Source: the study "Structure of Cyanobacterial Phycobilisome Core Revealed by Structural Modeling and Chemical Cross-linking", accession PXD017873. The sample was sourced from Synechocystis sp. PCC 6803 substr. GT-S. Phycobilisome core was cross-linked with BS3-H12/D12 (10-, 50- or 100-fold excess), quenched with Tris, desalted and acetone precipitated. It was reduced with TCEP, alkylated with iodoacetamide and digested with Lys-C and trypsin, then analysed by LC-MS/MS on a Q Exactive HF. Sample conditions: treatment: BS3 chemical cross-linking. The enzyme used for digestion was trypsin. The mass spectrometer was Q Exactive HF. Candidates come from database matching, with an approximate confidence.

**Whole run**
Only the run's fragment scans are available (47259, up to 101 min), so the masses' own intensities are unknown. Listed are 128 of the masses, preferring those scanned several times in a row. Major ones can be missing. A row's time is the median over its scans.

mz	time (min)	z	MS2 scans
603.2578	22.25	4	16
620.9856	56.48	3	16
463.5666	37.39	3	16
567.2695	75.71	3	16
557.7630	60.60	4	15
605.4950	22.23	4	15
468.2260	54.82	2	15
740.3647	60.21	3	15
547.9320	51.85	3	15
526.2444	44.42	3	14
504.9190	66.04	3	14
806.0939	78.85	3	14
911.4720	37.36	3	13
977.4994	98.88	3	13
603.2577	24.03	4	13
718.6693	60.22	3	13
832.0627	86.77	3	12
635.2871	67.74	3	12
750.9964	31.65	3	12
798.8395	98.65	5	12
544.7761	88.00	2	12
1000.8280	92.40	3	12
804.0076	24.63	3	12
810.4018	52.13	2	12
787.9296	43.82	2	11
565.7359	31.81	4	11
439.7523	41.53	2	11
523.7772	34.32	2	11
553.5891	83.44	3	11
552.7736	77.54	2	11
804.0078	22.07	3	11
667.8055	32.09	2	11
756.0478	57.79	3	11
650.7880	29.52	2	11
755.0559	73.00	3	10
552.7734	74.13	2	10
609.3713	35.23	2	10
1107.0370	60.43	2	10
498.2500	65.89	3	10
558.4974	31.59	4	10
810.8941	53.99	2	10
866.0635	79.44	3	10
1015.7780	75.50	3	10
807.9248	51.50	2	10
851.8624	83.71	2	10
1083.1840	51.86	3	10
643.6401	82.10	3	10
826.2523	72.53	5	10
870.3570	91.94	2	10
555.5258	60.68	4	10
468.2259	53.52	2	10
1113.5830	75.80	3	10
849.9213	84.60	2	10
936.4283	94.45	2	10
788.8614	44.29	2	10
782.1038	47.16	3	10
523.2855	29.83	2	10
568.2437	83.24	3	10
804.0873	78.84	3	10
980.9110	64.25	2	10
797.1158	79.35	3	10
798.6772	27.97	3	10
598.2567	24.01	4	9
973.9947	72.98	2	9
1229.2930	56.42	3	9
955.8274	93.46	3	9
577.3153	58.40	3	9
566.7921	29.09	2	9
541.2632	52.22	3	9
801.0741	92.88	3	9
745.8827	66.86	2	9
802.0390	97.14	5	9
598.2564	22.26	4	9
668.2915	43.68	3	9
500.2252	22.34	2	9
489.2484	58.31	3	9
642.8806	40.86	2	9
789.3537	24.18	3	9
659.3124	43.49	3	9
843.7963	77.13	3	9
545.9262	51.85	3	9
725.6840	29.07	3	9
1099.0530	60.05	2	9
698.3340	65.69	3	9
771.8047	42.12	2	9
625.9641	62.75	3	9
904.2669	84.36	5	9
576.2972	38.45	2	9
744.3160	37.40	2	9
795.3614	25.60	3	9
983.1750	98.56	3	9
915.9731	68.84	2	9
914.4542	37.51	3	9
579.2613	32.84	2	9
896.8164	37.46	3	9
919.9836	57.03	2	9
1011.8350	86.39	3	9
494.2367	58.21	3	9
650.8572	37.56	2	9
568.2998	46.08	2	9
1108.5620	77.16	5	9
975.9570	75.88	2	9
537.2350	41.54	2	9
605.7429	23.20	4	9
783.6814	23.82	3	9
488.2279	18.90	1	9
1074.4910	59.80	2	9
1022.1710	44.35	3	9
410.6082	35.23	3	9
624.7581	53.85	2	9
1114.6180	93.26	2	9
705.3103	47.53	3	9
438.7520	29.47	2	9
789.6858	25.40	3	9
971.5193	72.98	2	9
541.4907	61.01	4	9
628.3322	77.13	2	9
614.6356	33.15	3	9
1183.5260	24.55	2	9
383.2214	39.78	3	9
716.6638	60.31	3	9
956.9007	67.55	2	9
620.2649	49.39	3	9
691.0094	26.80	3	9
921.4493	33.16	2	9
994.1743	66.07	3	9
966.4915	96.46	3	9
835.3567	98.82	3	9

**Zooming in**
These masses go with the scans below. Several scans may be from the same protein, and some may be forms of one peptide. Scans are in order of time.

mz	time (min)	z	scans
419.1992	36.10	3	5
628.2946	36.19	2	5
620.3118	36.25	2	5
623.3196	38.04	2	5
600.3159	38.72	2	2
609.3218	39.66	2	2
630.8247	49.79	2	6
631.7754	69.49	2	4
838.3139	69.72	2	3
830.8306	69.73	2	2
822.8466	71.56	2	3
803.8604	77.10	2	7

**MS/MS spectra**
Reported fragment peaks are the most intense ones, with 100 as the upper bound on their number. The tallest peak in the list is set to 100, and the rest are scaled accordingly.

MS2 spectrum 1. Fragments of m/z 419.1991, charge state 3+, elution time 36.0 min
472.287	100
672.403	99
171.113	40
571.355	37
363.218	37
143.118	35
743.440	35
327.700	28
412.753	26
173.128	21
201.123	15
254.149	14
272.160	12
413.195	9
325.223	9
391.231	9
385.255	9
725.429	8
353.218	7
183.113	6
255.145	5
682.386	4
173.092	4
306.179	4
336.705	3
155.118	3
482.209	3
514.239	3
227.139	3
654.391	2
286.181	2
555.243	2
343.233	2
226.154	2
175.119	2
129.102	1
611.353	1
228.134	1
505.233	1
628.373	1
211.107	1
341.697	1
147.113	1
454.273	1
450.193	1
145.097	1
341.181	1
Shortlist: not identified

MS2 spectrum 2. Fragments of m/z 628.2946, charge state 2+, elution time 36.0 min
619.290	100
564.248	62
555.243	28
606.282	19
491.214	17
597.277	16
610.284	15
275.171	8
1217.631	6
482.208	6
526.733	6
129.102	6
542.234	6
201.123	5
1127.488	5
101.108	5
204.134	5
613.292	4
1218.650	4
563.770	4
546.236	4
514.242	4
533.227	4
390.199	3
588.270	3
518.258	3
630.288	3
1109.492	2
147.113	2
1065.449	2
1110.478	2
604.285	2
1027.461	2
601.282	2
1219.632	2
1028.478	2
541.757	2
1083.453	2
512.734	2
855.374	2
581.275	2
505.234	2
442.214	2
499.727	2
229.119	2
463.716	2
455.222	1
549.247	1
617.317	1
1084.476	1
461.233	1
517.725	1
Shortlist: not identified

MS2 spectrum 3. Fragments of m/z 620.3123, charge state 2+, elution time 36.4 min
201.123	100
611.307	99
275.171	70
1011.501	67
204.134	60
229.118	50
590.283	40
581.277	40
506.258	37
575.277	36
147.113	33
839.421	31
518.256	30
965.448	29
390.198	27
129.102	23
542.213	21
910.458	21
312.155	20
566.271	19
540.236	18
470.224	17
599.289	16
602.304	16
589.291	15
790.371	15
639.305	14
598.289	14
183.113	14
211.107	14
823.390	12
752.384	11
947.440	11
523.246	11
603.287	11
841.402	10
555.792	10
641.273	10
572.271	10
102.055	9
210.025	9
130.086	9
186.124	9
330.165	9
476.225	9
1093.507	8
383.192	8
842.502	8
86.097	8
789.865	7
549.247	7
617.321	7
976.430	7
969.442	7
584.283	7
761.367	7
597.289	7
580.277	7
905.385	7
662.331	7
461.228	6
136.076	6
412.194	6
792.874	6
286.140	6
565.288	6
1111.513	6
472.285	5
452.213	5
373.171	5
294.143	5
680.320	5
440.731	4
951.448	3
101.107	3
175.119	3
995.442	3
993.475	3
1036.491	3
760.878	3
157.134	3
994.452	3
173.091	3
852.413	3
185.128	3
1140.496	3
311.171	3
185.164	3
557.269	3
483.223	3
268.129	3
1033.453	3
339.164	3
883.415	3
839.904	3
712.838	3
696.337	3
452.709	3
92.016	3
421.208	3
Shortlist: no peptide assigned

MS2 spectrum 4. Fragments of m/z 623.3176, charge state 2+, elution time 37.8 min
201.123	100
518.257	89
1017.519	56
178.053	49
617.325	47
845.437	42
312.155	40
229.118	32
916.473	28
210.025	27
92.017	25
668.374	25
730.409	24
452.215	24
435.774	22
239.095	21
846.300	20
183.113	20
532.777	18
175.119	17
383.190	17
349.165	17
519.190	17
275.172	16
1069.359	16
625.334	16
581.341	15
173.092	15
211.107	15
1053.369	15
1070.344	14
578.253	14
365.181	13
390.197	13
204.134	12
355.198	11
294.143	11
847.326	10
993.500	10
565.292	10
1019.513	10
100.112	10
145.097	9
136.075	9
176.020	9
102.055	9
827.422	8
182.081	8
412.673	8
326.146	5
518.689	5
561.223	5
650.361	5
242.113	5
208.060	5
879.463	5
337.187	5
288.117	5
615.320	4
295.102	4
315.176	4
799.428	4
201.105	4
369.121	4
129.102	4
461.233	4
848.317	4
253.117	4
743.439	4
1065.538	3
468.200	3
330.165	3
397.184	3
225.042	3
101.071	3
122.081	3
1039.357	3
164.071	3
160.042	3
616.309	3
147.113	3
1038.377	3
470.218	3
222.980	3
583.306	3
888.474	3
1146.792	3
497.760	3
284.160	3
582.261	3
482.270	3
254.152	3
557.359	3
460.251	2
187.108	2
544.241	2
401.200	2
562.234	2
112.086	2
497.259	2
Shortlist: {"EVTAS[+27.9949]LVGADAGK": 0.90}
Protein: Allophycocyanin beta chain (apcB, Q01952)
Peak assignments:
| m/z | ion |
|---|---|
| 102.055 | a1 |
| 129.102 | y1-H2O |
| 145.097 | TA-CO internal |
| 147.113 | y1 |
| 173.092 | TA internal |
| 187.108 | y2-NH3 |
| 201.123 | a2 |
| 204.134 | y2 |
| 211.107 | b2-H2O |
| 229.118 | b2 |
| 275.172 | y3 |
| 288.117 | TAS[+27.9949] internal |
| 312.155 | b3-H2O |
| 330.165 | b3 |
| 383.190 | b4-H2O |
| 390.197 | y4 |
| 401.200 | b4 |
| 461.233 | y5 |
| 518.257 | y6 |
| 617.325 | y7 |
| 730.409 | y8 |
| 827.422 | y9-H2O |
| 845.437 | y9 |
| 916.473 | y10 |
| 1017.519 | y11 |

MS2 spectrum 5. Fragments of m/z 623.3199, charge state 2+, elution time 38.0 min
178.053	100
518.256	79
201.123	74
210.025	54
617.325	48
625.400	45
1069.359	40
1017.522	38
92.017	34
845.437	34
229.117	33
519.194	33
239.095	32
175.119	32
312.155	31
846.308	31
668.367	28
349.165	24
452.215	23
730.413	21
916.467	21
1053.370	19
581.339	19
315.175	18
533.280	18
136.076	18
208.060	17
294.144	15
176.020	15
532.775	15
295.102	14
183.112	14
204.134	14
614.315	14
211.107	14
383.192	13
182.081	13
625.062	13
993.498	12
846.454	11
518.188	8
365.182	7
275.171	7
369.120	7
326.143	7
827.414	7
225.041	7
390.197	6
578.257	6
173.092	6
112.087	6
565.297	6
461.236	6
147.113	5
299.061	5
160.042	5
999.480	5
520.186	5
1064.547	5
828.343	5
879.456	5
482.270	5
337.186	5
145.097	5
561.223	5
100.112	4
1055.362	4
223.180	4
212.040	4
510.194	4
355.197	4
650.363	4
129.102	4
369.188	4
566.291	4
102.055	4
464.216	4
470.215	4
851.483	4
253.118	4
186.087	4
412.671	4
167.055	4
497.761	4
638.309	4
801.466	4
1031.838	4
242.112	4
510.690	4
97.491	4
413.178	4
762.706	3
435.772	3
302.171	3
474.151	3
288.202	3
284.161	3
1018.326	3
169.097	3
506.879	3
Same precursor as scan 4 and at about the same time. Recurring here: scan 4's y4, y5, y6, y7, y8, y9, y10 and y11.
Shortlist: {"EVTAS[+27.9949]LVGADAGK": 0.90}
Protein: Allophycocyanin beta chain (apcB, Q01952)
Peak assignments:
| m/z | ion |
|---|---|
| 102.055 | a1 |
| 129.102 | y1-H2O |
| 147.113 | y1 |
| 201.123 | a2 |
| 204.134 | y2 |
| 211.107 | b2-H2O |
| 229.117 | b2 |
| 275.171 | y3 |
| 302.171 | a3 |
| 312.155 | b3-H2O |
| 383.192 | b4-H2O |
| 390.197 | y4 |
| 461.236 | y5 |
| 518.256 | y6 |
| 614.315 | parent-H2O++ |
| 617.325 | y7 |
| 730.413 | y8 |
| 845.437 | y9 |
| 916.467 | y10 |
| 1017.522 | y11 |

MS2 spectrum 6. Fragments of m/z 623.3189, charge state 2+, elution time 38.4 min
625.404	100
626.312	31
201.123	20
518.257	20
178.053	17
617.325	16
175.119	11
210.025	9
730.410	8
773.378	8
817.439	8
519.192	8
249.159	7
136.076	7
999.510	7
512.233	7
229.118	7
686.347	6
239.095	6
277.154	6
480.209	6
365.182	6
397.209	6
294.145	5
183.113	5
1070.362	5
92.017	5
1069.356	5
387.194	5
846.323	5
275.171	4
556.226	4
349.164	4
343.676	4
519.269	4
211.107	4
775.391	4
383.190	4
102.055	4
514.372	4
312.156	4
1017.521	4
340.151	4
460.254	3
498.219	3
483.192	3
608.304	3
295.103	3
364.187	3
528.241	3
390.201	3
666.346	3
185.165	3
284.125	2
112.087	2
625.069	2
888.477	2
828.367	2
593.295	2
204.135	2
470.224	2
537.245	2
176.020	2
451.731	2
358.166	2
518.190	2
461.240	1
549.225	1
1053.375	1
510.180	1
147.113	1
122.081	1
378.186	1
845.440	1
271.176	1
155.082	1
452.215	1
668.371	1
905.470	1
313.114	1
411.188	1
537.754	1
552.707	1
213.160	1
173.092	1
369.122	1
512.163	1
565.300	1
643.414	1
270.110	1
Same precursor as scan 5 and at about the same time. A modification may sit on another residue here, which would move the fragments between the two sites. Recurring here: that scan's y2, y3, y4, y5, y6, y7, y8 and y11.
Shortlist: {"EVT[+27.9949]ASLVGADAGK": 0.90}
Protein: Allophycocyanin beta chain (apcB, Q01952)
Peak assignments:
| m/z | ion |
|---|---|
| 102.055 | a1 |
| 147.113 | y1 |
| 201.123 | a2 |
| 204.135 | y2 |
| 211.107 | b2-H2O |
| 229.118 | b2 |
| 275.171 | y3 |
| 340.151 | b3-H2O |
| 358.166 | b3 |
| 390.201 | y4 |
| 411.188 | b4-H2O |
| 461.240 | y5 |
| 498.219 | b5-H2O |
| 518.257 | y6 |
| 617.325 | y7 |
| 730.410 | y8 |
| 817.439 | y9 |
| 888.477 | y10 |
| 999.510 | y11-H2O |
| 1017.521 | y11 |

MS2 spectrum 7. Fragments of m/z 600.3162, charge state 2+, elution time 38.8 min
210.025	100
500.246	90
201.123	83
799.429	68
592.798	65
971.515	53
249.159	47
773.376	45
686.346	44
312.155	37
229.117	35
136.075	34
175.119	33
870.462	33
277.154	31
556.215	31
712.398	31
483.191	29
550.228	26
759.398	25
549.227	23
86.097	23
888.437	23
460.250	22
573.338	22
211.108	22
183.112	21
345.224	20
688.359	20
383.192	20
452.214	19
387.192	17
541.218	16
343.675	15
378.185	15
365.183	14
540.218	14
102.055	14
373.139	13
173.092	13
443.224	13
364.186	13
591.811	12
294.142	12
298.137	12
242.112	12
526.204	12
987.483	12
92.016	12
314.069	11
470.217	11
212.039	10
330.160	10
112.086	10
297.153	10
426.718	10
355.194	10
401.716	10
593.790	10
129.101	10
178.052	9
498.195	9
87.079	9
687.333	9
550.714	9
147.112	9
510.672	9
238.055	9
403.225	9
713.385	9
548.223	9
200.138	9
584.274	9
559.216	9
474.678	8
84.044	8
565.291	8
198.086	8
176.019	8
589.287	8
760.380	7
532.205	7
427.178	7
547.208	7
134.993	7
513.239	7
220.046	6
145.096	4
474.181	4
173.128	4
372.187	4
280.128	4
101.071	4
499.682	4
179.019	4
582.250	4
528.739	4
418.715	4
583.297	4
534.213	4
Shortlist: unknown

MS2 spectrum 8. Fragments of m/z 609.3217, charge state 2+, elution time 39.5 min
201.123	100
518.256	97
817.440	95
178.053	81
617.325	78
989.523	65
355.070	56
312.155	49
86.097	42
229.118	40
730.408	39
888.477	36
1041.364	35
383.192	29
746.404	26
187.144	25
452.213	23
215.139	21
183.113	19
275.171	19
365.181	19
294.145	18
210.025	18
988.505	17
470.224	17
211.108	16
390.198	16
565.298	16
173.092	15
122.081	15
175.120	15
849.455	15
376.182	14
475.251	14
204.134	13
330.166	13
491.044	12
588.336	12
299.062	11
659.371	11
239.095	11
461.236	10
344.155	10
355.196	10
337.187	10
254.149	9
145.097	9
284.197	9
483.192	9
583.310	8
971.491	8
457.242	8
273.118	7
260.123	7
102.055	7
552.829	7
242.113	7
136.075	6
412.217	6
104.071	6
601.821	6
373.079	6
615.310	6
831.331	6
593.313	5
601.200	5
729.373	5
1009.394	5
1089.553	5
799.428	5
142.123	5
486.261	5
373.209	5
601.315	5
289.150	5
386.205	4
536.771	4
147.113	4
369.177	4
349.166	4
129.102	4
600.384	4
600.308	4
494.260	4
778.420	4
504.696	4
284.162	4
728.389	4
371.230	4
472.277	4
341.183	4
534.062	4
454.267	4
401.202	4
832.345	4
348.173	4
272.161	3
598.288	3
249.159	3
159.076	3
Against scan 4, this peptide measures about 27.99 Da lighter. Recurring here: scan 4's y1, y2, y3, y4, y5, y6, y7 and y8. Shifted by that mass: scan 4's y9 to 817.440, y10 to 888.477, y11 to 989.523.
Shortlist: {"EVTASLVGADAGK": 0.99}
Protein: Allophycocyanin beta chain (apcB, Q01952)
Peak assignments:
| m/z | ion |
|---|---|
| 86.097 | immonium L/I |
| 102.055 | a1 |
| 129.102 | y1-H2O |
| 145.097 | TA-CO internal |
| 147.113 | y1 |
| 159.076 | AS internal |
| 173.092 | TA internal |
| 201.123 | a2 |
| 204.134 | y2 |
| 211.108 | b2-H2O |
| 229.118 | b2 |
| 242.113 | TAS-H2O internal |
| 254.149 | VTA-H2O internal |
| 260.123 | TAS internal |
| 272.161 | VTA internal |
| 275.171 | y3 |
| 312.155 | b3-H2O |
| 330.166 | b3 |
| 371.230 | ASLV internal |
| 373.209 | a4 |
| 383.192 | b4-H2O |
| 390.198 | y4 |
| 401.202 | b4 |
| 461.236 | y5 |
| 470.224 | b5-H2O |
| 486.261 | y11-H2O++ |
| 518.256 | y6 |
| 583.310 | b6-H2O |
| 601.315 | b6 |
| 617.325 | y7 |
| 730.408 | y8 |
| 799.428 | y9-H2O |
| 817.440 | y9 |
| 888.477 | y10 |
| 989.523 | y11 |

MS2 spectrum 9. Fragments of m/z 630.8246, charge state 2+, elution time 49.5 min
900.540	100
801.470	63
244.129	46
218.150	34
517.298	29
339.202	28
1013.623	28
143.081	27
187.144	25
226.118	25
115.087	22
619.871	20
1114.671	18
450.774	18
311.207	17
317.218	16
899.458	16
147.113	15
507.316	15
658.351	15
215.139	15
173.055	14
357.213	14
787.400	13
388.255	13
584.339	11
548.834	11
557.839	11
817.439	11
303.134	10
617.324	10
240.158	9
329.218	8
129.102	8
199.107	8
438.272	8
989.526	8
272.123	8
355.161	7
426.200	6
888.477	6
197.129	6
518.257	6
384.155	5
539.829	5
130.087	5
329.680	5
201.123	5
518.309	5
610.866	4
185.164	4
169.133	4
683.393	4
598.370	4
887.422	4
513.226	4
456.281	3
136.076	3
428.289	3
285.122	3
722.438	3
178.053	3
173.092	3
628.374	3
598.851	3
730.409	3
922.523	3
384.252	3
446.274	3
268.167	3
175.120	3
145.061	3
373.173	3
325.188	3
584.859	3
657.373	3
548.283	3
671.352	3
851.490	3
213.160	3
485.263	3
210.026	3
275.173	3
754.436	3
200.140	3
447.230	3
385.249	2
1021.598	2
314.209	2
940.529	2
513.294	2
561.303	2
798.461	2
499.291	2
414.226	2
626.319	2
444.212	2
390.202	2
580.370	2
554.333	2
Relative to scan 8, this peptide measures about 43.01 Da heavier. The peaks in common include scan 8's y3, y4, y6, y7, y8, y9, y10 and y11. Moved by the same mass: scan 8's b2 to 272.123, b3 to 373.173, b4 to 444.212.
Shortlist: {"[+43.0058]-EVTASLVGADAGK": 0.70, "something unlisted": 0.30}
Protein: Allophycocyanin beta chain (apcB, Q01952), if the peptide is right
Peak assignments:
| m/z | ion |
|---|---|
| 129.102 | y1-H2O |
| 130.087 | y1-NH3 |
| 145.061 | a1 |
| 147.113 | y1 |
| 173.055 | b1 |
| 244.129 | a2 |
| 272.123 | b2 |
| 275.173 | y3 |
| 355.161 | b3-H2O |
| 373.173 | b3 |
| 390.202 | y4 |
| 426.200 | b4-H2O |
| 444.212 | b4 |
| 513.226 | b5-H2O |
| 518.257 | y6 |
| 617.324 | y7 |
| 626.319 | b6-H2O |
| 730.409 | y8 |
| 817.439 | y9 |
| 888.477 | y10 |
| 989.526 | y11 |

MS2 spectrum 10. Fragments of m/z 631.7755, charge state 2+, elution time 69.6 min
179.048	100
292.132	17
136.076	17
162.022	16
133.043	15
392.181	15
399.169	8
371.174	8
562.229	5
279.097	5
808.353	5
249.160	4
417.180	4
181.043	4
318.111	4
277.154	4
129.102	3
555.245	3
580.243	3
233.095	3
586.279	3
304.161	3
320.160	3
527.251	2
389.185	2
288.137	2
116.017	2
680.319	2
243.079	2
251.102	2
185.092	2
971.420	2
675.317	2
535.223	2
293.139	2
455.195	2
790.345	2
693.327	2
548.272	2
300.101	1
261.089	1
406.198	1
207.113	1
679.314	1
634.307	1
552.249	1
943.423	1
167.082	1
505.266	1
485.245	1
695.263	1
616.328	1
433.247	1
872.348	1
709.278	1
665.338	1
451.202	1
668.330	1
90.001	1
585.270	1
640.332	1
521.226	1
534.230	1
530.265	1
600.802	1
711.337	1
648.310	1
Shortlist: {"EMGVYLDYIC[+57.0215]": 0.99}
Protein: Allophycocyanin beta chain (apcB, Q01952)
Peak assignments:
| m/z | ion |
|---|---|
| 133.043 | immonium C(cam) |
| 136.076 | immonium Y |
| 179.048 | y1 |
| 233.095 | a2 |
| 243.079 | b2-H2O |
| 249.160 | YL-CO internal |
| 251.102 | DY-CO internal |
| 261.089 | b2 |
| 277.154 | YL internal |
| 279.097 | DY internal |
| 288.137 | MGV internal |
| 292.132 | y2 |
| 300.101 | b3-H2O |
| 318.111 | b3 |
| 320.160 | GVY internal |
| 389.185 | a4 |
| 392.181 | YLD internal |
| 399.169 | b4-H2O |
| 417.180 | b4 |
| 433.247 | GVYL internal |
| 451.202 | MGVY internal |
| 455.195 | y3 |
| 505.266 | LDYI internal |
| 552.249 | a5 |
| 555.245 | YLDY internal |
| 562.229 | b5-H2O |
| 580.243 | b5 |
| 675.317 | b6-H2O |
| 693.327 | b6 |
| 790.345 | b7-H2O |
| 808.353 | b7 |
| 943.423 | a8 |
| 971.420 | b8 |

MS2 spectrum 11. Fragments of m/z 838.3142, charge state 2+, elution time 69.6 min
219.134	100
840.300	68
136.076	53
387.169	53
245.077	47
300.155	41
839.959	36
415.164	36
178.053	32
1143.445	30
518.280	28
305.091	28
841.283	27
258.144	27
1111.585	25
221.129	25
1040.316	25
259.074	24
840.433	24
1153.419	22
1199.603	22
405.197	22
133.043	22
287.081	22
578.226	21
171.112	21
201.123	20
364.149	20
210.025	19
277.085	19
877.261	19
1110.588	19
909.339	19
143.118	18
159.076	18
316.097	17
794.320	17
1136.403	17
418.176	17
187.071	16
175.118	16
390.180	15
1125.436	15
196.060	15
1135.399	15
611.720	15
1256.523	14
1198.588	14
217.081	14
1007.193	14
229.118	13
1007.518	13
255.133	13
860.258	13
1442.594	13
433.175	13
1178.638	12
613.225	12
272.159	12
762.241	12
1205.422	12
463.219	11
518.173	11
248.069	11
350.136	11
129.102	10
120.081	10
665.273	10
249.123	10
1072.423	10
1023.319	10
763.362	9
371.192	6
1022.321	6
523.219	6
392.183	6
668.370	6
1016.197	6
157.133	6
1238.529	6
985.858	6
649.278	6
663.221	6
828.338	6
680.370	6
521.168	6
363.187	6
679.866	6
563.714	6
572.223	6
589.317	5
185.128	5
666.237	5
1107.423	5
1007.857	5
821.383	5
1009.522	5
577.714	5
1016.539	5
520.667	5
Shortlist: {"EM[+15.9949]GVYLDYIC[+57.0215]SGLS, carrying an iron(III) ion in place of three protons (+52.911 Da) at an undetermined site": 0.90}
Protein: Allophycocyanin beta chain (apcB, Q01952)
Peak assignments:
| m/z | ion |
|---|---|
| 133.043 | immonium C(cam) |
| 136.076 | immonium Y |
| 201.123 | y2-H2O |
| 219.134 | y2 |
| 258.144 | y3-H2O |
| 259.074 | b2-H2O |
| 277.085 | b2 |
| 287.081 | C[+57.0215]SG-H2O internal |
| 305.091 | C[+57.0215]SG internal |
| 316.097 | b3-H2O |
| 363.187 | y4 |
| 415.164 | b4-H2O |
| 418.176 | IC[+57.0215]SG internal |
| 433.175 | b4 |
| 523.219 | y5 |
| 578.226 | b5-H2O |
| 877.261 | b7 |
| 1022.321 | b8-H2O |
| 1040.316 | b8 |
| 1135.399 | b9-H2O |
| 1136.403 | b9-H2O isotope |
| 1153.419 | b9 |

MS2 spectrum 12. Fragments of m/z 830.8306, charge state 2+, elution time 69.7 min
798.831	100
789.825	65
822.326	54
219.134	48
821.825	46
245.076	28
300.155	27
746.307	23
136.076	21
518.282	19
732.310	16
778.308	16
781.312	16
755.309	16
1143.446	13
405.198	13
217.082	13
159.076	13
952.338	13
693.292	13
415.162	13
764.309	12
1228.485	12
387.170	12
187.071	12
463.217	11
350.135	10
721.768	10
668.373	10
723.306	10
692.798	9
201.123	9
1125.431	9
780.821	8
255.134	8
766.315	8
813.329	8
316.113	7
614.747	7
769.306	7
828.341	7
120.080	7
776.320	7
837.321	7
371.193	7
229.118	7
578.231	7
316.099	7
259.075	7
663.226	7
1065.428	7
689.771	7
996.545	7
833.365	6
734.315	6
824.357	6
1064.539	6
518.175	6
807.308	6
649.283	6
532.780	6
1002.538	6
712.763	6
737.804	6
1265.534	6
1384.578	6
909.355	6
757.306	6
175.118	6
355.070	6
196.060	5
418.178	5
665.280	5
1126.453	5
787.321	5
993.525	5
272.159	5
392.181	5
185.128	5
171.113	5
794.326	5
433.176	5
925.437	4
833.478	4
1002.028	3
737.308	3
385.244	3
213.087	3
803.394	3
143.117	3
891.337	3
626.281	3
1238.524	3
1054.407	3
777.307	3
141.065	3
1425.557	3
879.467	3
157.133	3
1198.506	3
Shortlist: unassigned

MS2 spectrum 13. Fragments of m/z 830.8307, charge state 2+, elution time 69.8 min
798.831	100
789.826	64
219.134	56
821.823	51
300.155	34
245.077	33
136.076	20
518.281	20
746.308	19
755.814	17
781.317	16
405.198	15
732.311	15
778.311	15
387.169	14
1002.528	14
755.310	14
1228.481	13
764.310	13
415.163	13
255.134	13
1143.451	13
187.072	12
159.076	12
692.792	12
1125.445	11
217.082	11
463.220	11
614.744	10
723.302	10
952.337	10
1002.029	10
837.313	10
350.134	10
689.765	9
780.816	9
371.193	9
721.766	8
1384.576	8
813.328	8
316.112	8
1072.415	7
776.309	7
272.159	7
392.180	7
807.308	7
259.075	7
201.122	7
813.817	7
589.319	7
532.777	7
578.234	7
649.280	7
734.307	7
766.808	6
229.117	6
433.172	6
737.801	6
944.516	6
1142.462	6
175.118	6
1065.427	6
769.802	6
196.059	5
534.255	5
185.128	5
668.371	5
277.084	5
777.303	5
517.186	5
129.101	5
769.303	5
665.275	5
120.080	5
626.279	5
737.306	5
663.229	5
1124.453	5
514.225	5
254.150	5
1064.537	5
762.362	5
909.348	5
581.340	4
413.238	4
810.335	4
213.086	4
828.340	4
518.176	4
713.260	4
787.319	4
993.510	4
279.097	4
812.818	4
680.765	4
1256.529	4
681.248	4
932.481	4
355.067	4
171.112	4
Shortlist: {"EM[+15.9949]GVYLDYIC[+57.0215]SGLS + a calcium ion in place of two protons (+37.947 Da) (site open)": 0.40, "something unlisted": 0.60}
Protein: Allophycocyanin beta chain (apcB, Q01952), if the peptide is right
Peak assignments:
| m/z | ion |
|---|---|
| 136.076 | immonium Y |
| 201.122 | y2-H2O |
| 213.086 | b2-CH4SO |
| 219.134 | y2 |
| 259.075 | b2-H2O |
| 277.084 | b2 |
| 415.163 | b4-H2O |
| 433.172 | b4 |
| 578.234 | b5-H2O |
| 798.831 | parent-CH4SO++ |
| 821.823 | parent-H2O++ |
| 952.337 | y8 |
| 1065.427 | y9 |
| 1228.481 | y10 |
| 1384.576 | y12 |

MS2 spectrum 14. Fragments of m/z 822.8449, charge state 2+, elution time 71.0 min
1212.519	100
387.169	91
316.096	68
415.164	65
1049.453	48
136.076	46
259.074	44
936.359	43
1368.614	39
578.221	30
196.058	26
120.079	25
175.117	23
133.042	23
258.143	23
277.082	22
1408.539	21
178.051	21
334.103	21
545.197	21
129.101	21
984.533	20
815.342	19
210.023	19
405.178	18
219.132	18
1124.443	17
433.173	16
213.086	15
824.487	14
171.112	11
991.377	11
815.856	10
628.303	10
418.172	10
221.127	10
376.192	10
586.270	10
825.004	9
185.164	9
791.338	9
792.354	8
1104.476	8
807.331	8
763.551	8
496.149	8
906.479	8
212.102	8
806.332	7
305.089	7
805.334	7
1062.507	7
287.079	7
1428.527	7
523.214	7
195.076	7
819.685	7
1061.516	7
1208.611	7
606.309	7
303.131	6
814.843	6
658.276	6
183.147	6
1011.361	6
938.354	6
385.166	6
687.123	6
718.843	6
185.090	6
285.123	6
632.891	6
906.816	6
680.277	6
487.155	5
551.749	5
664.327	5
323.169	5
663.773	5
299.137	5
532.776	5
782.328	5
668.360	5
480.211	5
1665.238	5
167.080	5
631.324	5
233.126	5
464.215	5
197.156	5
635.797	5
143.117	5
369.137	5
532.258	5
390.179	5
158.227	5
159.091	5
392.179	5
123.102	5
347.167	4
Shortlist: no peptide assigned

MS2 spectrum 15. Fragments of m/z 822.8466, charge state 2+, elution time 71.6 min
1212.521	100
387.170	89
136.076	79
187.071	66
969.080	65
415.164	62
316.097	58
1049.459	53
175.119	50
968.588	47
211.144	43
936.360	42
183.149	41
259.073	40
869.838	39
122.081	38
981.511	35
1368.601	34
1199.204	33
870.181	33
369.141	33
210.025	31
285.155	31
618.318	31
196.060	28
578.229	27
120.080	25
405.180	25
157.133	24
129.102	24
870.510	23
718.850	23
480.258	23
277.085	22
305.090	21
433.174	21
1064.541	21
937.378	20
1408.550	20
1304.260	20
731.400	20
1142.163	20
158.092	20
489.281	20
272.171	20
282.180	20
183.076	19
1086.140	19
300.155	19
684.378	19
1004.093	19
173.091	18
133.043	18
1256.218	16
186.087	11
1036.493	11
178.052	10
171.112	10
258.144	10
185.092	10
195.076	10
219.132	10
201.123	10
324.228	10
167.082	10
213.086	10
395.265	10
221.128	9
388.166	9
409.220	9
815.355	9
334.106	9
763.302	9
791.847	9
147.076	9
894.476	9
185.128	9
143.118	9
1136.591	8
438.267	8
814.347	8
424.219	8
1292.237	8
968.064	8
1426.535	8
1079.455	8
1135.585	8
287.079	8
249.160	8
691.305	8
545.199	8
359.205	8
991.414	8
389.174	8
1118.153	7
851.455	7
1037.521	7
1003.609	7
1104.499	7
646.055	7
Shortlist: {"EM[+15.9949]GVYLDYIC[+57.0215]SGLS with a sodium ion in place of a proton (+21.982 Da); the site is not settled": 0.40, "something unlisted": 0.60}
Protein: Allophycocyanin beta chain (apcB, Q01952), if the peptide is right
Peak assignments:
| m/z | ion |
|---|---|
| 133.043 | immonium C(cam) |
| 136.076 | immonium Y |
| 201.123 | y2-H2O |
| 213.086 | b2-CH4SO |
| 219.132 | y2 |
| 258.144 | y3-H2O |
| 259.073 | b2-H2O |
| 277.085 | b2 |
| 287.079 | C[+57.0215]SG-H2O internal |
| 305.090 | C[+57.0215]SG internal |
| 316.097 | b3-H2O |
| 334.106 | b3 |
| 405.180 | a4 |
| 415.164 | b4-H2O |
| 433.174 | b4 |
| 578.229 | b5-H2O |
| 691.305 | b6-H2O |
| 814.347 | parent-NH3++ |
| 936.360 | y8 |
| 1049.459 | y9 |
| 1212.521 | y10 |
| 1368.601 | y12 |
| 1408.550 | b12-H2O |
| 1426.535 | b12 |

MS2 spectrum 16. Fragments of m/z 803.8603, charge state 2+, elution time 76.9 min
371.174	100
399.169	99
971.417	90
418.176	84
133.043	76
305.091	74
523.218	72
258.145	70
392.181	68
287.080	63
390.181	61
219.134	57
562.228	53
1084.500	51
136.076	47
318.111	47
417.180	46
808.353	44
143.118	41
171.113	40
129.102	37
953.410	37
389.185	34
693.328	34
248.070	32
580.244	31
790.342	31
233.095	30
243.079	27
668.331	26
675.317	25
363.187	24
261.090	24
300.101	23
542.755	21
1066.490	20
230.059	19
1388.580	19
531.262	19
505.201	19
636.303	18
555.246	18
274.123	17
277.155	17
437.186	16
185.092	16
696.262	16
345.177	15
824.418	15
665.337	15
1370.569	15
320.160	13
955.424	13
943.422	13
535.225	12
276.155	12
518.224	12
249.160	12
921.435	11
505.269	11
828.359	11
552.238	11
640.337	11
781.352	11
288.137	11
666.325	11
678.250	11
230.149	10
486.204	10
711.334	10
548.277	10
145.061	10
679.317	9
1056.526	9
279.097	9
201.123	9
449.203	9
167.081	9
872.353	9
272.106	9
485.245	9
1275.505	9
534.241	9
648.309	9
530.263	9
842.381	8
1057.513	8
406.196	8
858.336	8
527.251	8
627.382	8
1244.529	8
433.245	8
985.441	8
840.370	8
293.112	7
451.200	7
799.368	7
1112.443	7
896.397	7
Compared with scan 10, this peptide measures about 344.17 Da heavier. The peaks in common include that scan's b2, b3, b4, b5, b6, b7 and b8. Moved by the same mass: scan 10's y1 to 523.218 (y5 here), y2 to 636.303 (y6 here), y3 to 799.368 (y7 here).
Shortlist: {"EMGVYLDYIC[+57.0215]SGLS": 0.99}
Protein: Allophycocyanin beta chain (apcB, Q01952)
Peak assignments:
| m/z | ion |
|---|---|
| 133.043 | immonium C(cam) |
| 136.076 | immonium Y |
| 143.118 | GL-CO internal |
| 145.061 | SG internal |
| 171.113 | GL internal |
| 201.123 | y2-H2O |
| 219.134 | y2 |
| 230.059 | C[+57.0215]S-H2O internal |
| 233.095 | a2 |
| 243.079 | b2-H2O |
| 248.070 | C[+57.0215]S internal |
| 249.160 | YL-CO internal |
| 258.145 | y3-H2O |
| 261.090 | b2 |
| 274.123 | IC[+57.0215] internal |
| 276.155 | y3 |
| 277.155 | YL internal |
| 279.097 | DY internal |
| 287.080 | C[+57.0215]SG-H2O internal |
| 288.137 | MGV internal |
| 300.101 | b3-H2O |
| 305.091 | C[+57.0215]SG internal |
| 318.111 | b3 |
| 320.160 | GVY internal |
| 345.177 | y4-H2O |
| 363.187 | y4 |
| 389.185 | a4 |
| 392.181 | YLD internal |
| 399.169 | b4-H2O |
| 417.180 | b4 |
| 418.176 | IC[+57.0215]SG internal |
| 433.245 | GVYL internal |
| 437.186 | YIC[+57.0215] internal |
| 451.200 | MGVY internal |
| 505.269 | LDYI internal |
| 523.218 | y5 |
| 555.246 | YLDY internal |
| 562.228 | b5-H2O |
| 580.244 | b5 |
| 636.303 | y6 |
| 675.317 | b6-H2O |
| 693.328 | b6 |
| 781.352 | y7-H2O |
| 790.342 | b7-H2O |
| 799.368 | y7 |
| 808.353 | b7 |
| 943.422 | a8 |
| 953.410 | b8-H2O |
| 971.417 | b8 |
| 1066.490 | b9-H2O |
| 1084.500 | b9 |
| 1244.529 | b10 |
| 1370.569 | b12-H2O |
| 1388.580 | b12 |

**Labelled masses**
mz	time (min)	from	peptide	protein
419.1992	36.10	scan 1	unlabelled	-
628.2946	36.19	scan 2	unlabelled	-
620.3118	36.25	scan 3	unlabelled	-
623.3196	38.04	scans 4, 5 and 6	EVTAS[+27.9949]LVGADAGK	apcB
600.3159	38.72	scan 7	unlabelled	-
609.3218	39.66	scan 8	EVTASLVGADAGK	apcB
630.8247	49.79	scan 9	[+43.0058]-EVTASLVGADAGK (uncertain)	apcB, if the peptide is right
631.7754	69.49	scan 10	EMGVYLDYIC[+57.0215]	apcB
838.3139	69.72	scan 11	EM[+15.9949]GVYLDYIC[+57.0215]SGLS + an iron(III) ion in place of three protons (+52.911 Da) (site open)	apcB
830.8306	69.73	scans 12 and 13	EM[+15.9949]GVYLDYIC[+57.0215]SGLS plus a calcium ion in place of two protons (+37.947 Da), site not determined (only a guess)	apcB, if the peptide is right
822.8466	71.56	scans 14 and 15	EM[+15.9949]GVYLDYIC[+57.0215]SGLS + a sodium ion in place of a proton (+21.982 Da) (site open) (only a guess)	apcB, if the peptide is right
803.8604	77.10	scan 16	EMGVYLDYIC[+57.0215]SGLS	apcB

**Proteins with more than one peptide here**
- Scans 4, 5, 6, 8, 10, 11 and 16: 3 peptides of Allophycocyanin beta chain (apcB, Q01952). These scans cover residues 135-161 of its 161 residues. Scans 9, 13 and 15 may belong here too.